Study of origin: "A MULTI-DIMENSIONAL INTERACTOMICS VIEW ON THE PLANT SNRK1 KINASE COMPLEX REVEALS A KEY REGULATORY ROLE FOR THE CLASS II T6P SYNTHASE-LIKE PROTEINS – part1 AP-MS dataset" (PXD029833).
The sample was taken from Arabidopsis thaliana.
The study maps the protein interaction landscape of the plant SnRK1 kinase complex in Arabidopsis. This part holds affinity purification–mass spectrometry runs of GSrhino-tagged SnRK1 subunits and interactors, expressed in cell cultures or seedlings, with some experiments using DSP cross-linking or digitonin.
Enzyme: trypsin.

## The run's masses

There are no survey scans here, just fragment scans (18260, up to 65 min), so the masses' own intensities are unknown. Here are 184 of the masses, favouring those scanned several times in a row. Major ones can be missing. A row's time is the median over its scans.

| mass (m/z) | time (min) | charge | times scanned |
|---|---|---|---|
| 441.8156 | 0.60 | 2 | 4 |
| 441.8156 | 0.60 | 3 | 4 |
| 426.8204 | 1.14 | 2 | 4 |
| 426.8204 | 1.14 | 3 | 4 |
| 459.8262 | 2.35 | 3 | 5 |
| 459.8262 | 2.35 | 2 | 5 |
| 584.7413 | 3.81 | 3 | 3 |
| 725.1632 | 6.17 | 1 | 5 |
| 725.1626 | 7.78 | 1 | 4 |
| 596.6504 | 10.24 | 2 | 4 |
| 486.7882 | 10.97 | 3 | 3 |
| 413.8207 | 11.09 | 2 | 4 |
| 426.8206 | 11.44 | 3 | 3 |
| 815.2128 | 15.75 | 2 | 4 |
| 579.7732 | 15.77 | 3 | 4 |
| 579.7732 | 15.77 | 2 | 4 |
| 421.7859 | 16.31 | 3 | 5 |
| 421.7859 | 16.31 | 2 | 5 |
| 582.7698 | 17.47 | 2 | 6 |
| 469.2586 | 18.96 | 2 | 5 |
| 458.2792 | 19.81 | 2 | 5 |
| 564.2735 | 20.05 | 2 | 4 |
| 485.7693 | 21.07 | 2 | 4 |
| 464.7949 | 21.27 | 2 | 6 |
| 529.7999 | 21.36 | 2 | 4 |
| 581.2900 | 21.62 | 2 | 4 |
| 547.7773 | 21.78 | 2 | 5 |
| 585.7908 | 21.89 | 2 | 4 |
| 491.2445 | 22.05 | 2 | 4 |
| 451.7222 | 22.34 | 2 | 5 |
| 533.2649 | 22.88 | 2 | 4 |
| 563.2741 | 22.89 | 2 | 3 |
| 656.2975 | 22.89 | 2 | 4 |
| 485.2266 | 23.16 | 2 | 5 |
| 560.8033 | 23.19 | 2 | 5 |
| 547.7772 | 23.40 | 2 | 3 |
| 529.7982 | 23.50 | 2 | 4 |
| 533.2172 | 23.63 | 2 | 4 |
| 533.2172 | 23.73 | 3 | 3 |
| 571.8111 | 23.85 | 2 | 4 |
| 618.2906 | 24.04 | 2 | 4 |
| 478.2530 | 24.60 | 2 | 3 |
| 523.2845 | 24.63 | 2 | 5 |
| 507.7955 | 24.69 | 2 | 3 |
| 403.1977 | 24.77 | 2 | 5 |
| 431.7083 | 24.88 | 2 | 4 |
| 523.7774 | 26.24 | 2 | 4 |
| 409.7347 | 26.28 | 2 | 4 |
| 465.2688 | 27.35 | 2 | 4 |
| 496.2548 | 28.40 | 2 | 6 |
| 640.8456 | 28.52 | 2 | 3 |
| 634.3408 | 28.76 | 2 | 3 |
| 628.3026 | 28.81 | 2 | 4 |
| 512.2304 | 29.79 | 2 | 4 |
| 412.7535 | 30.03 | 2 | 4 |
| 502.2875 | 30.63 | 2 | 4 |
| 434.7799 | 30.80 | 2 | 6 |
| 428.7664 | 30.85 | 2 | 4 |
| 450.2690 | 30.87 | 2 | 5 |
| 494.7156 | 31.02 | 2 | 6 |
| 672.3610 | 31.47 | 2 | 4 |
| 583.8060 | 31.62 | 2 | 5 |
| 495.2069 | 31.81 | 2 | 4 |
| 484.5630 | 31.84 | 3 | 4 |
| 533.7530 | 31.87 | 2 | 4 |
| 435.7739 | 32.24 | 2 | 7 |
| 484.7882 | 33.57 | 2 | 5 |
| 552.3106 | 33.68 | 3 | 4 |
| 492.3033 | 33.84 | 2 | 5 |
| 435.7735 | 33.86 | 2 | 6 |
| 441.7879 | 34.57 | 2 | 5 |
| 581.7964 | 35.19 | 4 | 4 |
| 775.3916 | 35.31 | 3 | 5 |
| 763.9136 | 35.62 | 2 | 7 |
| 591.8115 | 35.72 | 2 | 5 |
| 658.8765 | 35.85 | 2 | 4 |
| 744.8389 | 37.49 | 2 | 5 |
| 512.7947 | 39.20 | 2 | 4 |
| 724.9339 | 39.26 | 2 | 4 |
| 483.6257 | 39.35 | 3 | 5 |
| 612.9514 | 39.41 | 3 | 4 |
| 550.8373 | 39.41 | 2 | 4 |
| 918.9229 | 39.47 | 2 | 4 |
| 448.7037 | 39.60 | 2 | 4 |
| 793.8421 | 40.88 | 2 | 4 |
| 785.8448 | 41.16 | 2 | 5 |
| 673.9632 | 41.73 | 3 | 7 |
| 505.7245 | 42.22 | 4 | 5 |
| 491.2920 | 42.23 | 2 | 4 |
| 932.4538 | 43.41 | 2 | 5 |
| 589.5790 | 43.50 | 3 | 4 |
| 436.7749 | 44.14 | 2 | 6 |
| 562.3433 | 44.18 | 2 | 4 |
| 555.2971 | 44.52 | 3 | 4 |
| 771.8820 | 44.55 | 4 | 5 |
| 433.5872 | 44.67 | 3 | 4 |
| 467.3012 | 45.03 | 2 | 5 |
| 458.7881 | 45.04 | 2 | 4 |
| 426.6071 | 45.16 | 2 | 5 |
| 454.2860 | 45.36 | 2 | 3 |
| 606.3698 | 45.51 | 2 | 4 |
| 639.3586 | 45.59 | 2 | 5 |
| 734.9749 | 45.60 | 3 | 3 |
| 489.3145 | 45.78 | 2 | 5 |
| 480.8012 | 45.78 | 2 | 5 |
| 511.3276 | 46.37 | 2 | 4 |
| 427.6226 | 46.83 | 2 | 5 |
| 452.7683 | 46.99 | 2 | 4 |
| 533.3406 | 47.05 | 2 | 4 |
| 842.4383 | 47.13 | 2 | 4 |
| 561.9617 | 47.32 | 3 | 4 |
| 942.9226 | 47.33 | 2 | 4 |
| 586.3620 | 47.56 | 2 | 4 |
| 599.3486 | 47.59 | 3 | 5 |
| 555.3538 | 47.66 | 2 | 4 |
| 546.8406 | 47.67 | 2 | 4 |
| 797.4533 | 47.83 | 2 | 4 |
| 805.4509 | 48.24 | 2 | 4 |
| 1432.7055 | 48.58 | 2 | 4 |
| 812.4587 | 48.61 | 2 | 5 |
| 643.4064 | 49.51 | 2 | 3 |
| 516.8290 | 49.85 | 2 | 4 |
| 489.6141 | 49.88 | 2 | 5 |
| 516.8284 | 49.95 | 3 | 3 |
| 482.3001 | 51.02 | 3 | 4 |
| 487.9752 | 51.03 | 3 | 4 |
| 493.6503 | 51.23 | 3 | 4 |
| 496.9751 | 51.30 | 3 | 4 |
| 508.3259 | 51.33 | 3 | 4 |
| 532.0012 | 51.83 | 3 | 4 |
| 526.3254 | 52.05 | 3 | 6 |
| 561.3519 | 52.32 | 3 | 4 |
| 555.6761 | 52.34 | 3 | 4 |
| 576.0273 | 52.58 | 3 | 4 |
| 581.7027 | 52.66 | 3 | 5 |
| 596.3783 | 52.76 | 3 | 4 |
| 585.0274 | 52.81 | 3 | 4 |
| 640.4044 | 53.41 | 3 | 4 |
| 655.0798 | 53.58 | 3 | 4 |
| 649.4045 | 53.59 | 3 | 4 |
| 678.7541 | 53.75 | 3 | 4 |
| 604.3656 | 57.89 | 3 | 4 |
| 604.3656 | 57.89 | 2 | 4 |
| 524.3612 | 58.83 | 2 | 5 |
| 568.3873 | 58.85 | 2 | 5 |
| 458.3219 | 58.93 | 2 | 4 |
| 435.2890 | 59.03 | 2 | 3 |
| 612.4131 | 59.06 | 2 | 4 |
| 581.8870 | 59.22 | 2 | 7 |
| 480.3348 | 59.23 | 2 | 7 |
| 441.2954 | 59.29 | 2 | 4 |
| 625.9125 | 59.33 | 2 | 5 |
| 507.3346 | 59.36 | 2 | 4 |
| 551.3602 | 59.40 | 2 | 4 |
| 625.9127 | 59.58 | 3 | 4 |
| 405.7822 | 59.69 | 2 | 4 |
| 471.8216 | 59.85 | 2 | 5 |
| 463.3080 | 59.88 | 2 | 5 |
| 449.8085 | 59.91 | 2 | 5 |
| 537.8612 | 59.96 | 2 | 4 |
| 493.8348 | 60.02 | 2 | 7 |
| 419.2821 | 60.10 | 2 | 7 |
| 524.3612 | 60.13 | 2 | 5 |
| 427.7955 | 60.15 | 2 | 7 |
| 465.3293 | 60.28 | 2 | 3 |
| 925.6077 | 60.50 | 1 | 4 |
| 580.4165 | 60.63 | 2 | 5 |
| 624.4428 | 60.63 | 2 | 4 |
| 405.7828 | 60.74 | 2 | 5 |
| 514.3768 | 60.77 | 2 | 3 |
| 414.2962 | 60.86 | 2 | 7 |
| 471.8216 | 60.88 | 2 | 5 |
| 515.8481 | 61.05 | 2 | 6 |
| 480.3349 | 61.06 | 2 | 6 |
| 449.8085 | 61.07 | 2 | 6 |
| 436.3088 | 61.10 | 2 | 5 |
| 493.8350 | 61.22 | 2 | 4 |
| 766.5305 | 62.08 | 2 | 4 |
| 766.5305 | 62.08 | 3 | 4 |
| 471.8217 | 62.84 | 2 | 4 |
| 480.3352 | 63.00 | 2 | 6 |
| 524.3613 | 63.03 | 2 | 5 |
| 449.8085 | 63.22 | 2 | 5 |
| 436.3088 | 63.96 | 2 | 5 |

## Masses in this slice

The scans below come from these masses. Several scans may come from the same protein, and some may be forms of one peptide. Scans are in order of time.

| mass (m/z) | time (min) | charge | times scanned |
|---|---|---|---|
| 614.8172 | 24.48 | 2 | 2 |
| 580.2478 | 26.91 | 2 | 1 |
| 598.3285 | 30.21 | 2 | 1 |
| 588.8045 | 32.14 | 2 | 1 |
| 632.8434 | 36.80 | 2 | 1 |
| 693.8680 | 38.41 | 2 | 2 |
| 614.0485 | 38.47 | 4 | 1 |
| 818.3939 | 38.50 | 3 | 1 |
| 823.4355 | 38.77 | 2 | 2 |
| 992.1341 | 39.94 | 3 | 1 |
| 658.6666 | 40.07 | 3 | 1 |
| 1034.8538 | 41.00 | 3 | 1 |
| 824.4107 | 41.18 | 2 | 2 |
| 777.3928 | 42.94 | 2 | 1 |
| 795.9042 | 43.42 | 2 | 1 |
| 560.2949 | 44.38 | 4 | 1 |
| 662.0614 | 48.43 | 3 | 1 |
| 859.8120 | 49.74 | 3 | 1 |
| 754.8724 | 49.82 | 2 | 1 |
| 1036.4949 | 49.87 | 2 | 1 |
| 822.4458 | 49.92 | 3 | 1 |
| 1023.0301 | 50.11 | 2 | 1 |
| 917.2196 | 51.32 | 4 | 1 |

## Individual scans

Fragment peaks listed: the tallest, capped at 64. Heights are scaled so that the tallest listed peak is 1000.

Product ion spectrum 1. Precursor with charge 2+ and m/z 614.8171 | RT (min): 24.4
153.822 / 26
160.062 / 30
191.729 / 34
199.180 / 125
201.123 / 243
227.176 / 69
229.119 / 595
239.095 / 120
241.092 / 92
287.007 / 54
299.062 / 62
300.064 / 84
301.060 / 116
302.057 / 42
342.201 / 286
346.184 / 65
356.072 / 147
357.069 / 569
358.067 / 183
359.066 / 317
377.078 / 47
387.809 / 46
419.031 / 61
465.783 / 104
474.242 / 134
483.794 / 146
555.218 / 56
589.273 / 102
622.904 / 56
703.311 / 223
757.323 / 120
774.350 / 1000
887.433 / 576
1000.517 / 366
Fragment annotation:
346.184 y3 +GNR
474.242 y4 +Q
589.273 y5 +D
703.311 y6 +N
774.350 y7 +A
887.433 y8 +I
1000.517 y9 +I
229.119 b2 +VE
342.201 b3 +I
757.323 y7-17
201.123 a2
199.180 internal II-28
227.176 internal II
Peptide: VEIIANDQGNR
Probability correct: 0.99
Protein: Heat shock 70 kDa protein 1 (HSP70-1, P22953) (or a close relative)

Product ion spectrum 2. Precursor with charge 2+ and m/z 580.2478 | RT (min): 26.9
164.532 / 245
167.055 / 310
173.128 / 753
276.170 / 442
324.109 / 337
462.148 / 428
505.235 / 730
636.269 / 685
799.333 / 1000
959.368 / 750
Fragment annotation:
276.170 y2 +TR
505.235 y5 +GGD
636.269 y6 +M
799.333 y7 +Y
959.368 y8 +C[+57.0215]
173.128 a2
Peptide: SLC[+57.0215]YMGGDTR
Probability correct: 0.99
Protein: PB1 domain-containing protein (AN1_LOCUS7164, A0A654EQW2)

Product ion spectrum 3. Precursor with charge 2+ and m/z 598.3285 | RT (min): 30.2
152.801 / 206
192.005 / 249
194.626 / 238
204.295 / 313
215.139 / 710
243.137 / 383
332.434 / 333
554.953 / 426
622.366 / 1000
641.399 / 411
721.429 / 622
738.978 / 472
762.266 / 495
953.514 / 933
Fragment annotation:
622.366 y5
721.429 y6 +V
953.514 y8 +TM
243.137 b2 +LE
215.139 a2
Peptide: LETMVGVYRK
Probability correct: 0.90
Protein: Small ribosomal subunit protein eS7x (RPS7C, Q8LD03) (or a close relative)

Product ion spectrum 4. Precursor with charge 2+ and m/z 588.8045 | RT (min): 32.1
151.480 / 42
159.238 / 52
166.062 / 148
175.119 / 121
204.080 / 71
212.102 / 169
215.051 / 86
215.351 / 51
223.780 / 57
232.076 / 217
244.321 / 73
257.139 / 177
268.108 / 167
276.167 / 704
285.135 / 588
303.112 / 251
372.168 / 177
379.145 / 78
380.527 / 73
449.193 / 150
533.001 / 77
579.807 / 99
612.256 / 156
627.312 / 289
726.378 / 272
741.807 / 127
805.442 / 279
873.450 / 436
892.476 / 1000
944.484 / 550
Fragment annotation:
175.119 y1 +R
276.167 y2 +T
805.442 y7
892.476 y8 +S
285.135 b2 +FH
372.168 b3 +S
257.139 a2
Peptide: FHSLSLTDTR
Probability correct: 0.80
Protein: hypothetical protein (At3g51010, A0A654FGM2), if the peptide is right

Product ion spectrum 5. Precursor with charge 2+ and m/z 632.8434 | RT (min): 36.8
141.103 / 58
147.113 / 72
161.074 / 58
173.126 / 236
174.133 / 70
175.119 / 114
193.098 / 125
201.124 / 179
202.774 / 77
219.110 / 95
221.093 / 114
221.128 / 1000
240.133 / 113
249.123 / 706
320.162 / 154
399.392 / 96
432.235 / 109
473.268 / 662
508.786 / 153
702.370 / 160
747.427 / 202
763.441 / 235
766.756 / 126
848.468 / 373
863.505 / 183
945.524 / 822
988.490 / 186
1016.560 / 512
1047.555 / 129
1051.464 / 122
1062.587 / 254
Fragment annotation: none
Peptide: unassigned

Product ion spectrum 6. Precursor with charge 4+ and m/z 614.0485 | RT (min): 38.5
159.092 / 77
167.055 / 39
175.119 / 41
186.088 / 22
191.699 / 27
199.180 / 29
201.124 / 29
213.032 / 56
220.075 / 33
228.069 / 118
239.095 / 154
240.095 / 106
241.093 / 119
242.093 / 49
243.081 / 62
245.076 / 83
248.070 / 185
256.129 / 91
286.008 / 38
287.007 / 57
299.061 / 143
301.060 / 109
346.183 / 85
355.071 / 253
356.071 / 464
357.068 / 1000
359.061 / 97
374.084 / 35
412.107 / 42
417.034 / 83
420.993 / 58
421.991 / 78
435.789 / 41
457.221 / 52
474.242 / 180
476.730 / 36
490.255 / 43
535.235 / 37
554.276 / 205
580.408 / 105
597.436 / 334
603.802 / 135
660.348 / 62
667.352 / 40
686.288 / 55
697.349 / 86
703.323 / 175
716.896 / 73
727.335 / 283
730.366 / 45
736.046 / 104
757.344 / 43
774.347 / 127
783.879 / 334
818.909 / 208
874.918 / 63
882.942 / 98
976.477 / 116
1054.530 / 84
Relative to scan 1, the neutral mass is about 1224.55 Da heavier. Recurring here: that scan's y3, y4, y6 and y7.
Fragment annotation:
175.119 y1 +R
346.183 y3 +GN
474.242 y4 +Q
703.323 y6 +ND
774.347 y7 +A
818.909 y14(2+)
882.942 y15(2+) +Q
736.046 y19(3+)
248.070 b2 +SC[+57.0215]
535.235 b9(2+)
727.335 b12(2+) +RVE
783.879 b13(2+) +I
457.221 y4-17
686.288 y6-17
220.075 a2
159.092 imm(W)
Peptide: SC[+57.0215]VGVWQHDRVEIIANDQGNR
Probability correct: 0.99
Protein: Heat shock 70 kDa protein 1 (HSP70-1, P22953) (or a close relative)

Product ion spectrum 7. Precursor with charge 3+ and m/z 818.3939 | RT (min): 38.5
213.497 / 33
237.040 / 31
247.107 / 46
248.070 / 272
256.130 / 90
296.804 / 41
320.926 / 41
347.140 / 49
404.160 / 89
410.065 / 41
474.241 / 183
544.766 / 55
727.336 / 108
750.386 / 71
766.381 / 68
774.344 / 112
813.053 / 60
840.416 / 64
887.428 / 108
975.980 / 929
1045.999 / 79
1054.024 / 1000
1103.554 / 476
The same neutral mass as scan 6, at another charge and at about the same time. Recurring here: that scan's b2, b12(2+), y4 and y7.
Fragment annotation:
474.241 y4
774.344 y7 +AND
887.428 y8 +I
750.386 y13(2+)
975.980 y16(2+) +WQH
1054.024 y18(2+) +GV
1103.554 y19(2+) +V
248.070 b2 +SC[+57.0215]
347.140 b3 +V
404.160 b4 +G
727.336 b12(2+)
840.416 b14(2+) +II
1045.999 b18-17(2+)
Peptide: SC[+57.0215]VGVWQHDRVEIIANDQGNR
Probability correct: 0.90
Protein: Heat shock 70 kDa protein 1 (HSP70-1, P22953) (or a close relative)

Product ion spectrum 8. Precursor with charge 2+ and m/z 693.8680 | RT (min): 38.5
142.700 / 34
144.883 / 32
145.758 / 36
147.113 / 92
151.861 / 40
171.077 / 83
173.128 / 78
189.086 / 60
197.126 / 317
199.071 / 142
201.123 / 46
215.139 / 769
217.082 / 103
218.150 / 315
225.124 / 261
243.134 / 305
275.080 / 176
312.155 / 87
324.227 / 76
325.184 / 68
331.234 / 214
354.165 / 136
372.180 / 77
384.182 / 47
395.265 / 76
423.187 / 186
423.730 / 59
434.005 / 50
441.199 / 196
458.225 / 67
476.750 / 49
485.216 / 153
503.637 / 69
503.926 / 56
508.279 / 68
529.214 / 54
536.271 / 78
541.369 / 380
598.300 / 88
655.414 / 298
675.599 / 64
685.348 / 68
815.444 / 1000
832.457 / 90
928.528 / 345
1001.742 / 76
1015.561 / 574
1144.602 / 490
Fragment annotation:
147.113 y1 +K
218.150 y2 +A
331.234 y3 +I
541.369 y5 +PI
655.414 y6 +N
815.444 y7 +C[+57.0215]
928.528 y8 +I
1015.561 y9 +S
508.279 y9(2+)
1144.602 y10 +E
243.134 b2 +EL
372.180 b3 +E
201.123 y2-17
225.124 b2-18
354.165 b3-18
441.199 b4-18
215.139 a2
685.348 precursor-17(2+)
189.086 internal ES-28
199.071 internal ES-18
217.082 internal ES
275.080 internal C[+57.0215]N
324.227 internal PII
395.265 internal PIIA
485.216 internal IC[+57.0215]NP
Peptide: ELESIC[+57.0215]NPIIAK
Probability correct: 0.99
Protein: Heat shock 70 kDa protein 1 (HSP70-1, P22953) (or a close relative)

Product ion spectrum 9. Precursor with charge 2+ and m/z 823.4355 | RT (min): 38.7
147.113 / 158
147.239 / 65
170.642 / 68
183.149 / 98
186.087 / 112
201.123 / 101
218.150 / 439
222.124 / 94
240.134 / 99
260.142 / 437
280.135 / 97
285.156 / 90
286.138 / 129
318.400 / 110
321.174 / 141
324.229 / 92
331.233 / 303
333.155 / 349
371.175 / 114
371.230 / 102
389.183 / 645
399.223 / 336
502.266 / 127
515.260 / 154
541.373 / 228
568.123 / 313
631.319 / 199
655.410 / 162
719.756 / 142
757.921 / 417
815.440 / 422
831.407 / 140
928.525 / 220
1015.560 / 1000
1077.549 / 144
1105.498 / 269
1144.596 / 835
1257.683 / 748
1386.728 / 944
Against scan 8, the neutral mass is about 259.13 Da heavier. Recurring here: scan 8's y2, y3, y5, y6, y7, y8, y9 and y10. Shifted by that mass: that scan's b2 to 502.266 (b4 here), b3 to 631.319 (b5 here).
Fragment annotation:
147.113 y1 +K
218.150 y2 +A
331.233 y3 +I
541.373 y5 +PI
655.410 y6 +N
815.440 y7 +C[+57.0215]
928.525 y8 +I
1015.560 y9 +S
1144.596 y10 +E
1257.683 y11 +L
1386.728 y12 +E
757.921 y13(2+) +K
260.142 b2 +MK
389.183 b3 +E
502.266 b4 +L
631.319 b5 +E
1105.498 b9
201.123 y2-17
371.175 b3-18
324.229 internal PII
371.230 internal KEL
Peptide: MKELESIC[+57.0215]NPIIAK
Probability correct: 0.99
Protein: Heat shock 70 kDa protein 1 (HSP70-1, P22953) (or a close relative)

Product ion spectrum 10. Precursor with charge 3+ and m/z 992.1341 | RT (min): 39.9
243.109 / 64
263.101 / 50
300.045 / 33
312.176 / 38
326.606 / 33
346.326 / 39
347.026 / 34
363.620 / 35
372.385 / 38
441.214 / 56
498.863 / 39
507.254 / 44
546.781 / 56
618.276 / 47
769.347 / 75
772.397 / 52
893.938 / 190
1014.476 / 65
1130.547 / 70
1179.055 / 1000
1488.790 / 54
Fragment annotation:
312.176 y2 +HR
441.214 y3 +E
769.347 y6 +NVD
893.938 y15(2+)
1130.547 y19(2+)
1179.055 y20(2+) +P
263.101 b2 +FD
618.276 b5 +LNQ
546.781 y9-17(2+)
243.109 internal NQ
Peptide: FDLNQPSEQEPSDHQIQLVNVDEHR
Probability correct: 0.90
Protein: FCS-Like Zinc finger 5 (FLZ5, Q8VY80)

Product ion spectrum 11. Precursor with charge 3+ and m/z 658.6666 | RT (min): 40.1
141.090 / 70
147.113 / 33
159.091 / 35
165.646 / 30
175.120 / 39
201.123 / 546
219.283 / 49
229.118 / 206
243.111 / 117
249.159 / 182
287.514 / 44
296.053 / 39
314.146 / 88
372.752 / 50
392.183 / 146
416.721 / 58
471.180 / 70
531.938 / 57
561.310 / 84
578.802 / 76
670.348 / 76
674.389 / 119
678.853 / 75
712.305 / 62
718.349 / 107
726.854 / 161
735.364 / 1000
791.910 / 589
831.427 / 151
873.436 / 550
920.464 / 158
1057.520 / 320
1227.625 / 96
Fragment annotation:
147.113 y1 +K
561.310 y5
674.389 y6 +I
920.464 y8 +MD
1057.520 y9 +H
578.802 y10(2+) +V
1227.625 y11 +A
735.364 y13(2+) +NQ
791.910 y14(2+) +I
873.436 y15(2+) +Y
229.118 b2 +DL
392.183 b3 +Y
726.854 y13-17(2+)
201.123 a2
314.146 internal NQA
Peptide: DLYINQAVHMDISGNRK
Probability correct: 0.99
Protein: Small ribosomal subunit protein eS7x (RPS7C, Q8LD03)

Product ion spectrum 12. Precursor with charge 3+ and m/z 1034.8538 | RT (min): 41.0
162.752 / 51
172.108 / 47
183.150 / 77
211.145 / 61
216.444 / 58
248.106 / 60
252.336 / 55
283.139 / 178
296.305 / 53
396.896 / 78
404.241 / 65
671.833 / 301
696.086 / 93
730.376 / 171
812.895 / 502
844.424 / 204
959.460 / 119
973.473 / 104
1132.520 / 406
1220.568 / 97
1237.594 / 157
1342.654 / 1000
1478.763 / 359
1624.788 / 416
Fragment annotation:
730.376 y7
1132.520 y11
1342.654 y13 +PI
671.833 y13(2+)
1624.788 y16 +PGQ
812.895 y16(2+)
1478.763 b13
183.150 internal PI-28
211.145 internal PI
283.139 internal PGQ
Peptide: LKPPGPYAYVQYTPGQPISSNNPNEGSVK
Probability correct: 0.60
Protein: hypothetical protein (At3g51010, A0A654FGM2), if the peptide is right

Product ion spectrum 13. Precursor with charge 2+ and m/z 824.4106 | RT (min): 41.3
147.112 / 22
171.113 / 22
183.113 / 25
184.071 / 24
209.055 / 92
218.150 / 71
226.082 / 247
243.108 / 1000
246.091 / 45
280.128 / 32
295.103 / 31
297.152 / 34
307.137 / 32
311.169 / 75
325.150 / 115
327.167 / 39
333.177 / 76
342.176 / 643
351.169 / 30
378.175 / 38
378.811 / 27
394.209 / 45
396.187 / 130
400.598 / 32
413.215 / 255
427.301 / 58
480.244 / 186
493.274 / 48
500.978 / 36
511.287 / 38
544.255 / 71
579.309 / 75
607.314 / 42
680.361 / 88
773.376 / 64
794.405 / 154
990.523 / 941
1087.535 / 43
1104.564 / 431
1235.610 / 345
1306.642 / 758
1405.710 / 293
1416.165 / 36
Fragment annotation:
147.112 y1 +K
218.150 y2 +A
333.177 y3 +D
480.244 y4 +F
579.309 y5 +V
680.361 y6 +T
794.405 y7 +N
990.523 y9 +PV
1104.564 y10 +N
1235.610 y11 +M
1306.642 y12 +A
1405.710 y13 +V
243.108 b2 +NQ
342.176 b3 +V
413.215 b4 +A
544.255 b5 +M
1087.535 y10-17
226.082 b2-17
325.150 b3-17
396.187 b4-17
171.113 internal VA
246.091 internal MN
311.169 internal NPV
511.287 internal PVNTV
Peptide: NQVAMNPVNTVFDAK
Probability correct: 0.99
Protein: Heat shock 70 kDa protein 1 (HSP70-1, P22953) (or a close relative)

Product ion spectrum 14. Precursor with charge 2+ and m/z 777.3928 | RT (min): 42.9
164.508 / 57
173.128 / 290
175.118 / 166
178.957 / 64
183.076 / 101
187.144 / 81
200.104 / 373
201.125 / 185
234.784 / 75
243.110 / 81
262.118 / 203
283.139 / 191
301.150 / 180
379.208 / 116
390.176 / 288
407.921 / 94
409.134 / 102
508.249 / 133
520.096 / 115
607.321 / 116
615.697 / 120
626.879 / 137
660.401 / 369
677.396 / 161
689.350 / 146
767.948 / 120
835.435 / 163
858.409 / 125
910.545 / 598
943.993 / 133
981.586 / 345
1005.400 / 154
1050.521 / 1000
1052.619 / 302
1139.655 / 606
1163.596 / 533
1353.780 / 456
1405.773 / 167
Fragment annotation:
175.118 y1 +R
379.208 y3 +GF
508.249 y4 +E
607.321 y5 +V
835.435 y7 +LD
1050.521 y10 +GGT
1163.596 y11 +L
262.118 b2 +FN
390.176 b3 +Q
Peptide: FNQLGGTLDVEGFR via the M+1 peak
Probability correct: 0.99
Protein: rRNA biogenesis protein RRP36 (At1g12650, Q8W1E4)

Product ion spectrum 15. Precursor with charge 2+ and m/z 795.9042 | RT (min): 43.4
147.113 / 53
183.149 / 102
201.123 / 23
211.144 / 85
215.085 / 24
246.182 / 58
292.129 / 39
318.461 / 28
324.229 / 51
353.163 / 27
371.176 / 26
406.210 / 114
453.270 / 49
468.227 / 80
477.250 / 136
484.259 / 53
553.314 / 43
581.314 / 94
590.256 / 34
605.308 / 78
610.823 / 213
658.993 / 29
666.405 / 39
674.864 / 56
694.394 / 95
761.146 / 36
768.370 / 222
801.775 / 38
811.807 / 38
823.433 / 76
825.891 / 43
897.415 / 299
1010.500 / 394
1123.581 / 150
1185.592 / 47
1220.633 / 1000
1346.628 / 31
Fragment annotation:
147.113 y1 +K
246.182 y2 +V
406.210 y3 +C[+57.0215]
477.250 y4 +A
605.308 y5 +Q
768.370 y6 +Y
897.415 y7 +E
1010.500 y8 +L
1123.581 y9 +L
1220.633 y10 +P
610.823 y10(2+)
674.864 y11(2+) +K
371.176 b3 +C[+39.9949]VK
468.227 b4 +P
581.314 b5 +L
694.394 b6 +L
823.433 b7 +E
1185.592 b10 +YQA
353.163 b3-18
215.085 a2
553.314 a5
666.405 a6
183.149 internal PL-28
211.144 internal PL
292.129 internal YQ
324.229 internal PLL
453.270 internal PLLE
Peptide: C[+39.9949]VKPLLEYQAC[+57.0215]VK
Probability correct: 0.75
Protein: Cytochrome b-c1 complex subunit 6-1, mitochondrial (QCR6-1, Q0WWE3) (or a close relative), if the peptide is right

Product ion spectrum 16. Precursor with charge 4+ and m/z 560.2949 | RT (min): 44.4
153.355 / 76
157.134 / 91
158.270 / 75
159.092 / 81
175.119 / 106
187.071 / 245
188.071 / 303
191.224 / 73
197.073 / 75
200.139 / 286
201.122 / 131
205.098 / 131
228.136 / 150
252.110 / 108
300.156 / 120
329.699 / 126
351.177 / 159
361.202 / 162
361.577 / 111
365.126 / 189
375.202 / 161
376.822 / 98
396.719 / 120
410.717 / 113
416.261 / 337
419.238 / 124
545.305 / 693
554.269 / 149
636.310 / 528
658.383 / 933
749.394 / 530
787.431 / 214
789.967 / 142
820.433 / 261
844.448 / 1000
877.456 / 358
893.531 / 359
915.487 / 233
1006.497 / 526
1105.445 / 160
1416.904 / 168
Fragment annotation: none
Peptide: none found

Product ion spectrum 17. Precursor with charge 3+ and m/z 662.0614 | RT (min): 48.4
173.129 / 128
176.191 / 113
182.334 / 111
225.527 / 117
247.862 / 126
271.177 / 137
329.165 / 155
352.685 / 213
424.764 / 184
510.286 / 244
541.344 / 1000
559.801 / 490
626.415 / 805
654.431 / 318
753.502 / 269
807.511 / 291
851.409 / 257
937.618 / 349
Fragment annotation:
541.344 y5
271.177 y5(2+)
654.431 y6 +I
753.502 y7 +V
937.618 y9 +AL
807.511 y15(2+)
559.801 b11(2+)
Peptide: GPSEPLRNPVALVIPVVAR
Probability correct: 0.90
Protein: Ubiquitin-like domain-containing protein (C24_LOCUS23158, A0A5S9Y728)

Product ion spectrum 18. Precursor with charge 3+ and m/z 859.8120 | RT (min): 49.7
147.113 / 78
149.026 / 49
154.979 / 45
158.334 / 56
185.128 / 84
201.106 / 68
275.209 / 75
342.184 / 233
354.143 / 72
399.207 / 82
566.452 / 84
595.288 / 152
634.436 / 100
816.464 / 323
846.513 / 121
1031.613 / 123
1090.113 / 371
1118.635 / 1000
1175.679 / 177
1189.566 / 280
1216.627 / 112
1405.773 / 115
Fragment annotation:
147.113 y1 +K
275.209 y2 +K
846.513 y16(2+)
1090.113 y20(2+)
1118.635 y21(2+) +G
342.184 b3 +MPI
399.207 b4 +G
201.106 a2
185.128 internal AL
Peptide: MPIGPEFNPATIVGALNRPEVVKK
Probability correct: 0.60
Protein: Poly [ADP-ribose] polymerase (AT9943_LOCUS14638, A0A7G2EWU6), if the peptide is right

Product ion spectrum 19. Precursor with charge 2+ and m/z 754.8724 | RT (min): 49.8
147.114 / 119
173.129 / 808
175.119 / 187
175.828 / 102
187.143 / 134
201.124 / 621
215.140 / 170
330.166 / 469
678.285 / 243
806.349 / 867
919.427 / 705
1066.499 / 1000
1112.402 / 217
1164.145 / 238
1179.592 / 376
Fragment annotation:
175.119 y1 +R
678.285 y5
806.349 y6 +Q
919.427 y7 +L
1066.499 y8 +F
1179.592 y9 +L
201.124 b2 +SL
330.166 b3 +E
173.129 a2
Peptide: SLELFLQDLC[+57.0215]DR
Probability correct: 0.99
Protein: Uncharacterized protein T2E22.20 (T2E22.20, Q9C7A7)

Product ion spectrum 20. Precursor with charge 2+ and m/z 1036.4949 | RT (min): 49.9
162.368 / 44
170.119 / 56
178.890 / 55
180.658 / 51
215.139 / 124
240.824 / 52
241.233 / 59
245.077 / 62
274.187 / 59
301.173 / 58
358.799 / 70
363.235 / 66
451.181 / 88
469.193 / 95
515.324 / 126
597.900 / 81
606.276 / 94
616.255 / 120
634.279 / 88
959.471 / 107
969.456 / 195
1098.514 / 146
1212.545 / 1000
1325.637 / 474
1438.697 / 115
Fragment annotation:
274.187 y2 +VR
515.324 y5 +AGI
969.456 y8 +C[+57.0215]MY
1098.514 y9 +E
1212.545 y10 +N
1325.637 y11 +I
1438.697 y12 +L
634.279 b5
469.193 b4-18
616.255 b5-18
215.139 a2
606.276 a5
245.077 internal ED
Peptide: ELEDFLINEC[+57.0215]MYAGIVR
Probability correct: 0.90
Protein: COP9 signalosome complex subunit 7 (CSN7, Q94JU3)

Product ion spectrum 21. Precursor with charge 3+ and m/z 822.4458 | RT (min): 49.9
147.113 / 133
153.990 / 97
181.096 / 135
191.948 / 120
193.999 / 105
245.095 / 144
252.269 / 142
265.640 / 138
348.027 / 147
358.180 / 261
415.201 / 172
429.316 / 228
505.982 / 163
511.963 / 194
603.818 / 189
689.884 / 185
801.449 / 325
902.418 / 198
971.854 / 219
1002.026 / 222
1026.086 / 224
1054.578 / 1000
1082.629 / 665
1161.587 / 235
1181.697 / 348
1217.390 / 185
Fragment annotation:
147.113 y1 +K
1082.629 y10
1181.697 y11 +V
1026.086 y19(2+)
1054.578 y20(2+) +G
245.095 b2 +M[+15.9949]P
358.180 b3 +I
415.201 b4 +G
902.418 b8
181.096 b2-64
Peptide: M[+15.9949]PIGPEFNPATIVGALNRPEVVK
Probability correct: 0.90
Protein: Poly [ADP-ribose] polymerase (AT9943_LOCUS14638, A0A7G2EWU6)

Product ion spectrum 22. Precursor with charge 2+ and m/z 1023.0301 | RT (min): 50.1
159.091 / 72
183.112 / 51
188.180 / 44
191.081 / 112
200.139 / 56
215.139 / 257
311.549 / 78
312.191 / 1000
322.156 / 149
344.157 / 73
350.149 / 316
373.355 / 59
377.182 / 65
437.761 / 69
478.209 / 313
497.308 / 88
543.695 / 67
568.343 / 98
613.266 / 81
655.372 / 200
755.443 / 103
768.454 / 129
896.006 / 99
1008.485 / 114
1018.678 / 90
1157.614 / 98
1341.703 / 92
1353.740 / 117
Fragment annotation: none
Peptide: unknown

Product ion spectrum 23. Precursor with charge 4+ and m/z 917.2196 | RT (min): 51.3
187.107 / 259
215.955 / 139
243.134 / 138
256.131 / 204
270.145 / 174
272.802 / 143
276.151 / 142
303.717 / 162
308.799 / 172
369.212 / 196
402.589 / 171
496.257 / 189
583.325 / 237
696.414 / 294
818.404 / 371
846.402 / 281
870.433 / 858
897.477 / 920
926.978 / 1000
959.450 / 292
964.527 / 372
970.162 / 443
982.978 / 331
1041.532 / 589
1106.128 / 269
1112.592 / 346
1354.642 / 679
Fragment annotation:
583.325 y5
696.414 y6 +L
897.477 y8 +SN
1354.642 y12
870.433 y16(2+)
926.978 y17(2+) +L
970.162 y26(3+)
187.107 b2 +VS
818.404 y15-17(2+)
982.978 y18-17(2+)
256.131 b3-18
369.212 b4-18
243.134 internal LE
Peptide: VSSLELEPIKDTC[+57.0215]IVELSQGLDQDVSNLGEHIK
Probability correct: 0.90
Protein: hypothetical protein (AT9943_LOCUS9299, A0A7G2EFV0)

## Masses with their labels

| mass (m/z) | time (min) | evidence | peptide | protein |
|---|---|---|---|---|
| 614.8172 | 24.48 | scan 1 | VEIIANDQGNR | HSP70-1 (or a close relative) |
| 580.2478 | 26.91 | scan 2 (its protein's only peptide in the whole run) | SLC[+57.0215]YMGGDTR | PB1 domain-containing protein (A0A654EQW2) (rests on one peptide) |
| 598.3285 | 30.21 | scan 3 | LETMVGVYRK | RPS7C (or a close relative) |
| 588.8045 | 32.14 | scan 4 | FHSLSLTDTR (uncertain) | hypothetical protein (A0A654FGM2), if the peptide is right |
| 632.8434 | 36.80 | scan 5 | unknown | - |
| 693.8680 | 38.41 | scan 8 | ELESIC[+57.0215]NPIIAK | HSP70-1 (or a close relative) |
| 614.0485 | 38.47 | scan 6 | SC[+57.0215]VGVWQHDRVEIIANDQGNR | HSP70-1 (or a close relative) |
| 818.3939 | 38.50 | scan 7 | SC[+57.0215]VGVWQHDRVEIIANDQGNR | HSP70-1 (or a close relative) |
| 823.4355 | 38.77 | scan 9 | MKELESIC[+57.0215]NPIIAK | HSP70-1 (or a close relative) |
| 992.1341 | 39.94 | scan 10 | FDLNQPSEQEPSDHQIQLVNVDEHR | FLZ5 |
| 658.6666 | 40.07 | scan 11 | DLYINQAVHMDISGNRK | RPS7C |
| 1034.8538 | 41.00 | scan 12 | LKPPGPYAYVQYTPGQPISSNNPNEGSVK (uncertain) | hypothetical protein (A0A654FGM2), if the peptide is right |
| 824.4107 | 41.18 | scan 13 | NQVAMNPVNTVFDAK | HSP70-1 (or a close relative) |
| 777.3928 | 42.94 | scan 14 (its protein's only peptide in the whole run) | FNQLGGTLDVEGFR via the M+1 peak | rRNA biogenesis protein RRP36 (Q8W1E4) (rests on one peptide) |
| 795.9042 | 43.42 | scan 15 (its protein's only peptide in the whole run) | C[+39.9949]VKPLLEYQAC[+57.0215]VK (uncertain) | QCR6-1 (or a close relative), if the peptide is right (rests on one peptide) |
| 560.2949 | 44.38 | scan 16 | unknown | - |
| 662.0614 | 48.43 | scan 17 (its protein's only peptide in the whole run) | GPSEPLRNPVALVIPVVAR | Ubiquitin-like domain-containing protein (A0A5S9Y728) (rests on one peptide) |
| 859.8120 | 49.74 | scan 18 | MPIGPEFNPATIVGALNRPEVVKK (uncertain) | Poly [ADP-ribose] polymerase (A0A7G2EWU6), if the peptide is right |
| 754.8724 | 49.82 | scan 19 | SLELFLQDLC[+57.0215]DR | T2E22.20 |
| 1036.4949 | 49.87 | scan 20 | ELEDFLINEC[+57.0215]MYAGIVR | CSN7 |
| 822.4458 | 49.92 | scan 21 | M[+15.9949]PIGPEFNPATIVGALNRPEVVK | Poly [ADP-ribose] polymerase (A0A7G2EWU6) |
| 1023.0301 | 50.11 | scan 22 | unknown | - |
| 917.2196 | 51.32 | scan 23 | VSSLELEPIKDTC[+57.0215]IVELSQGLDQDVSNLGEHIK | hypothetical protein (A0A7G2EFV0) |

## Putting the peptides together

- Scans 1, 6, 7, 8, 9 and 13: 5 peptides of Heat shock 70 kDa protein 1 (HSP70-1, P22953). These scans cover residues 19-39, 60-74 and 602-615 of its 651 residues. Each could also come from a close relative.
- Scans 3 and 11: 2 peptides of Small ribosomal subunit protein eS7x (RPS7C, Q8LD03). These scans cover residues 43-59 and 167-176 of its 190 residues. 1 of the peptides could also come from a close relative.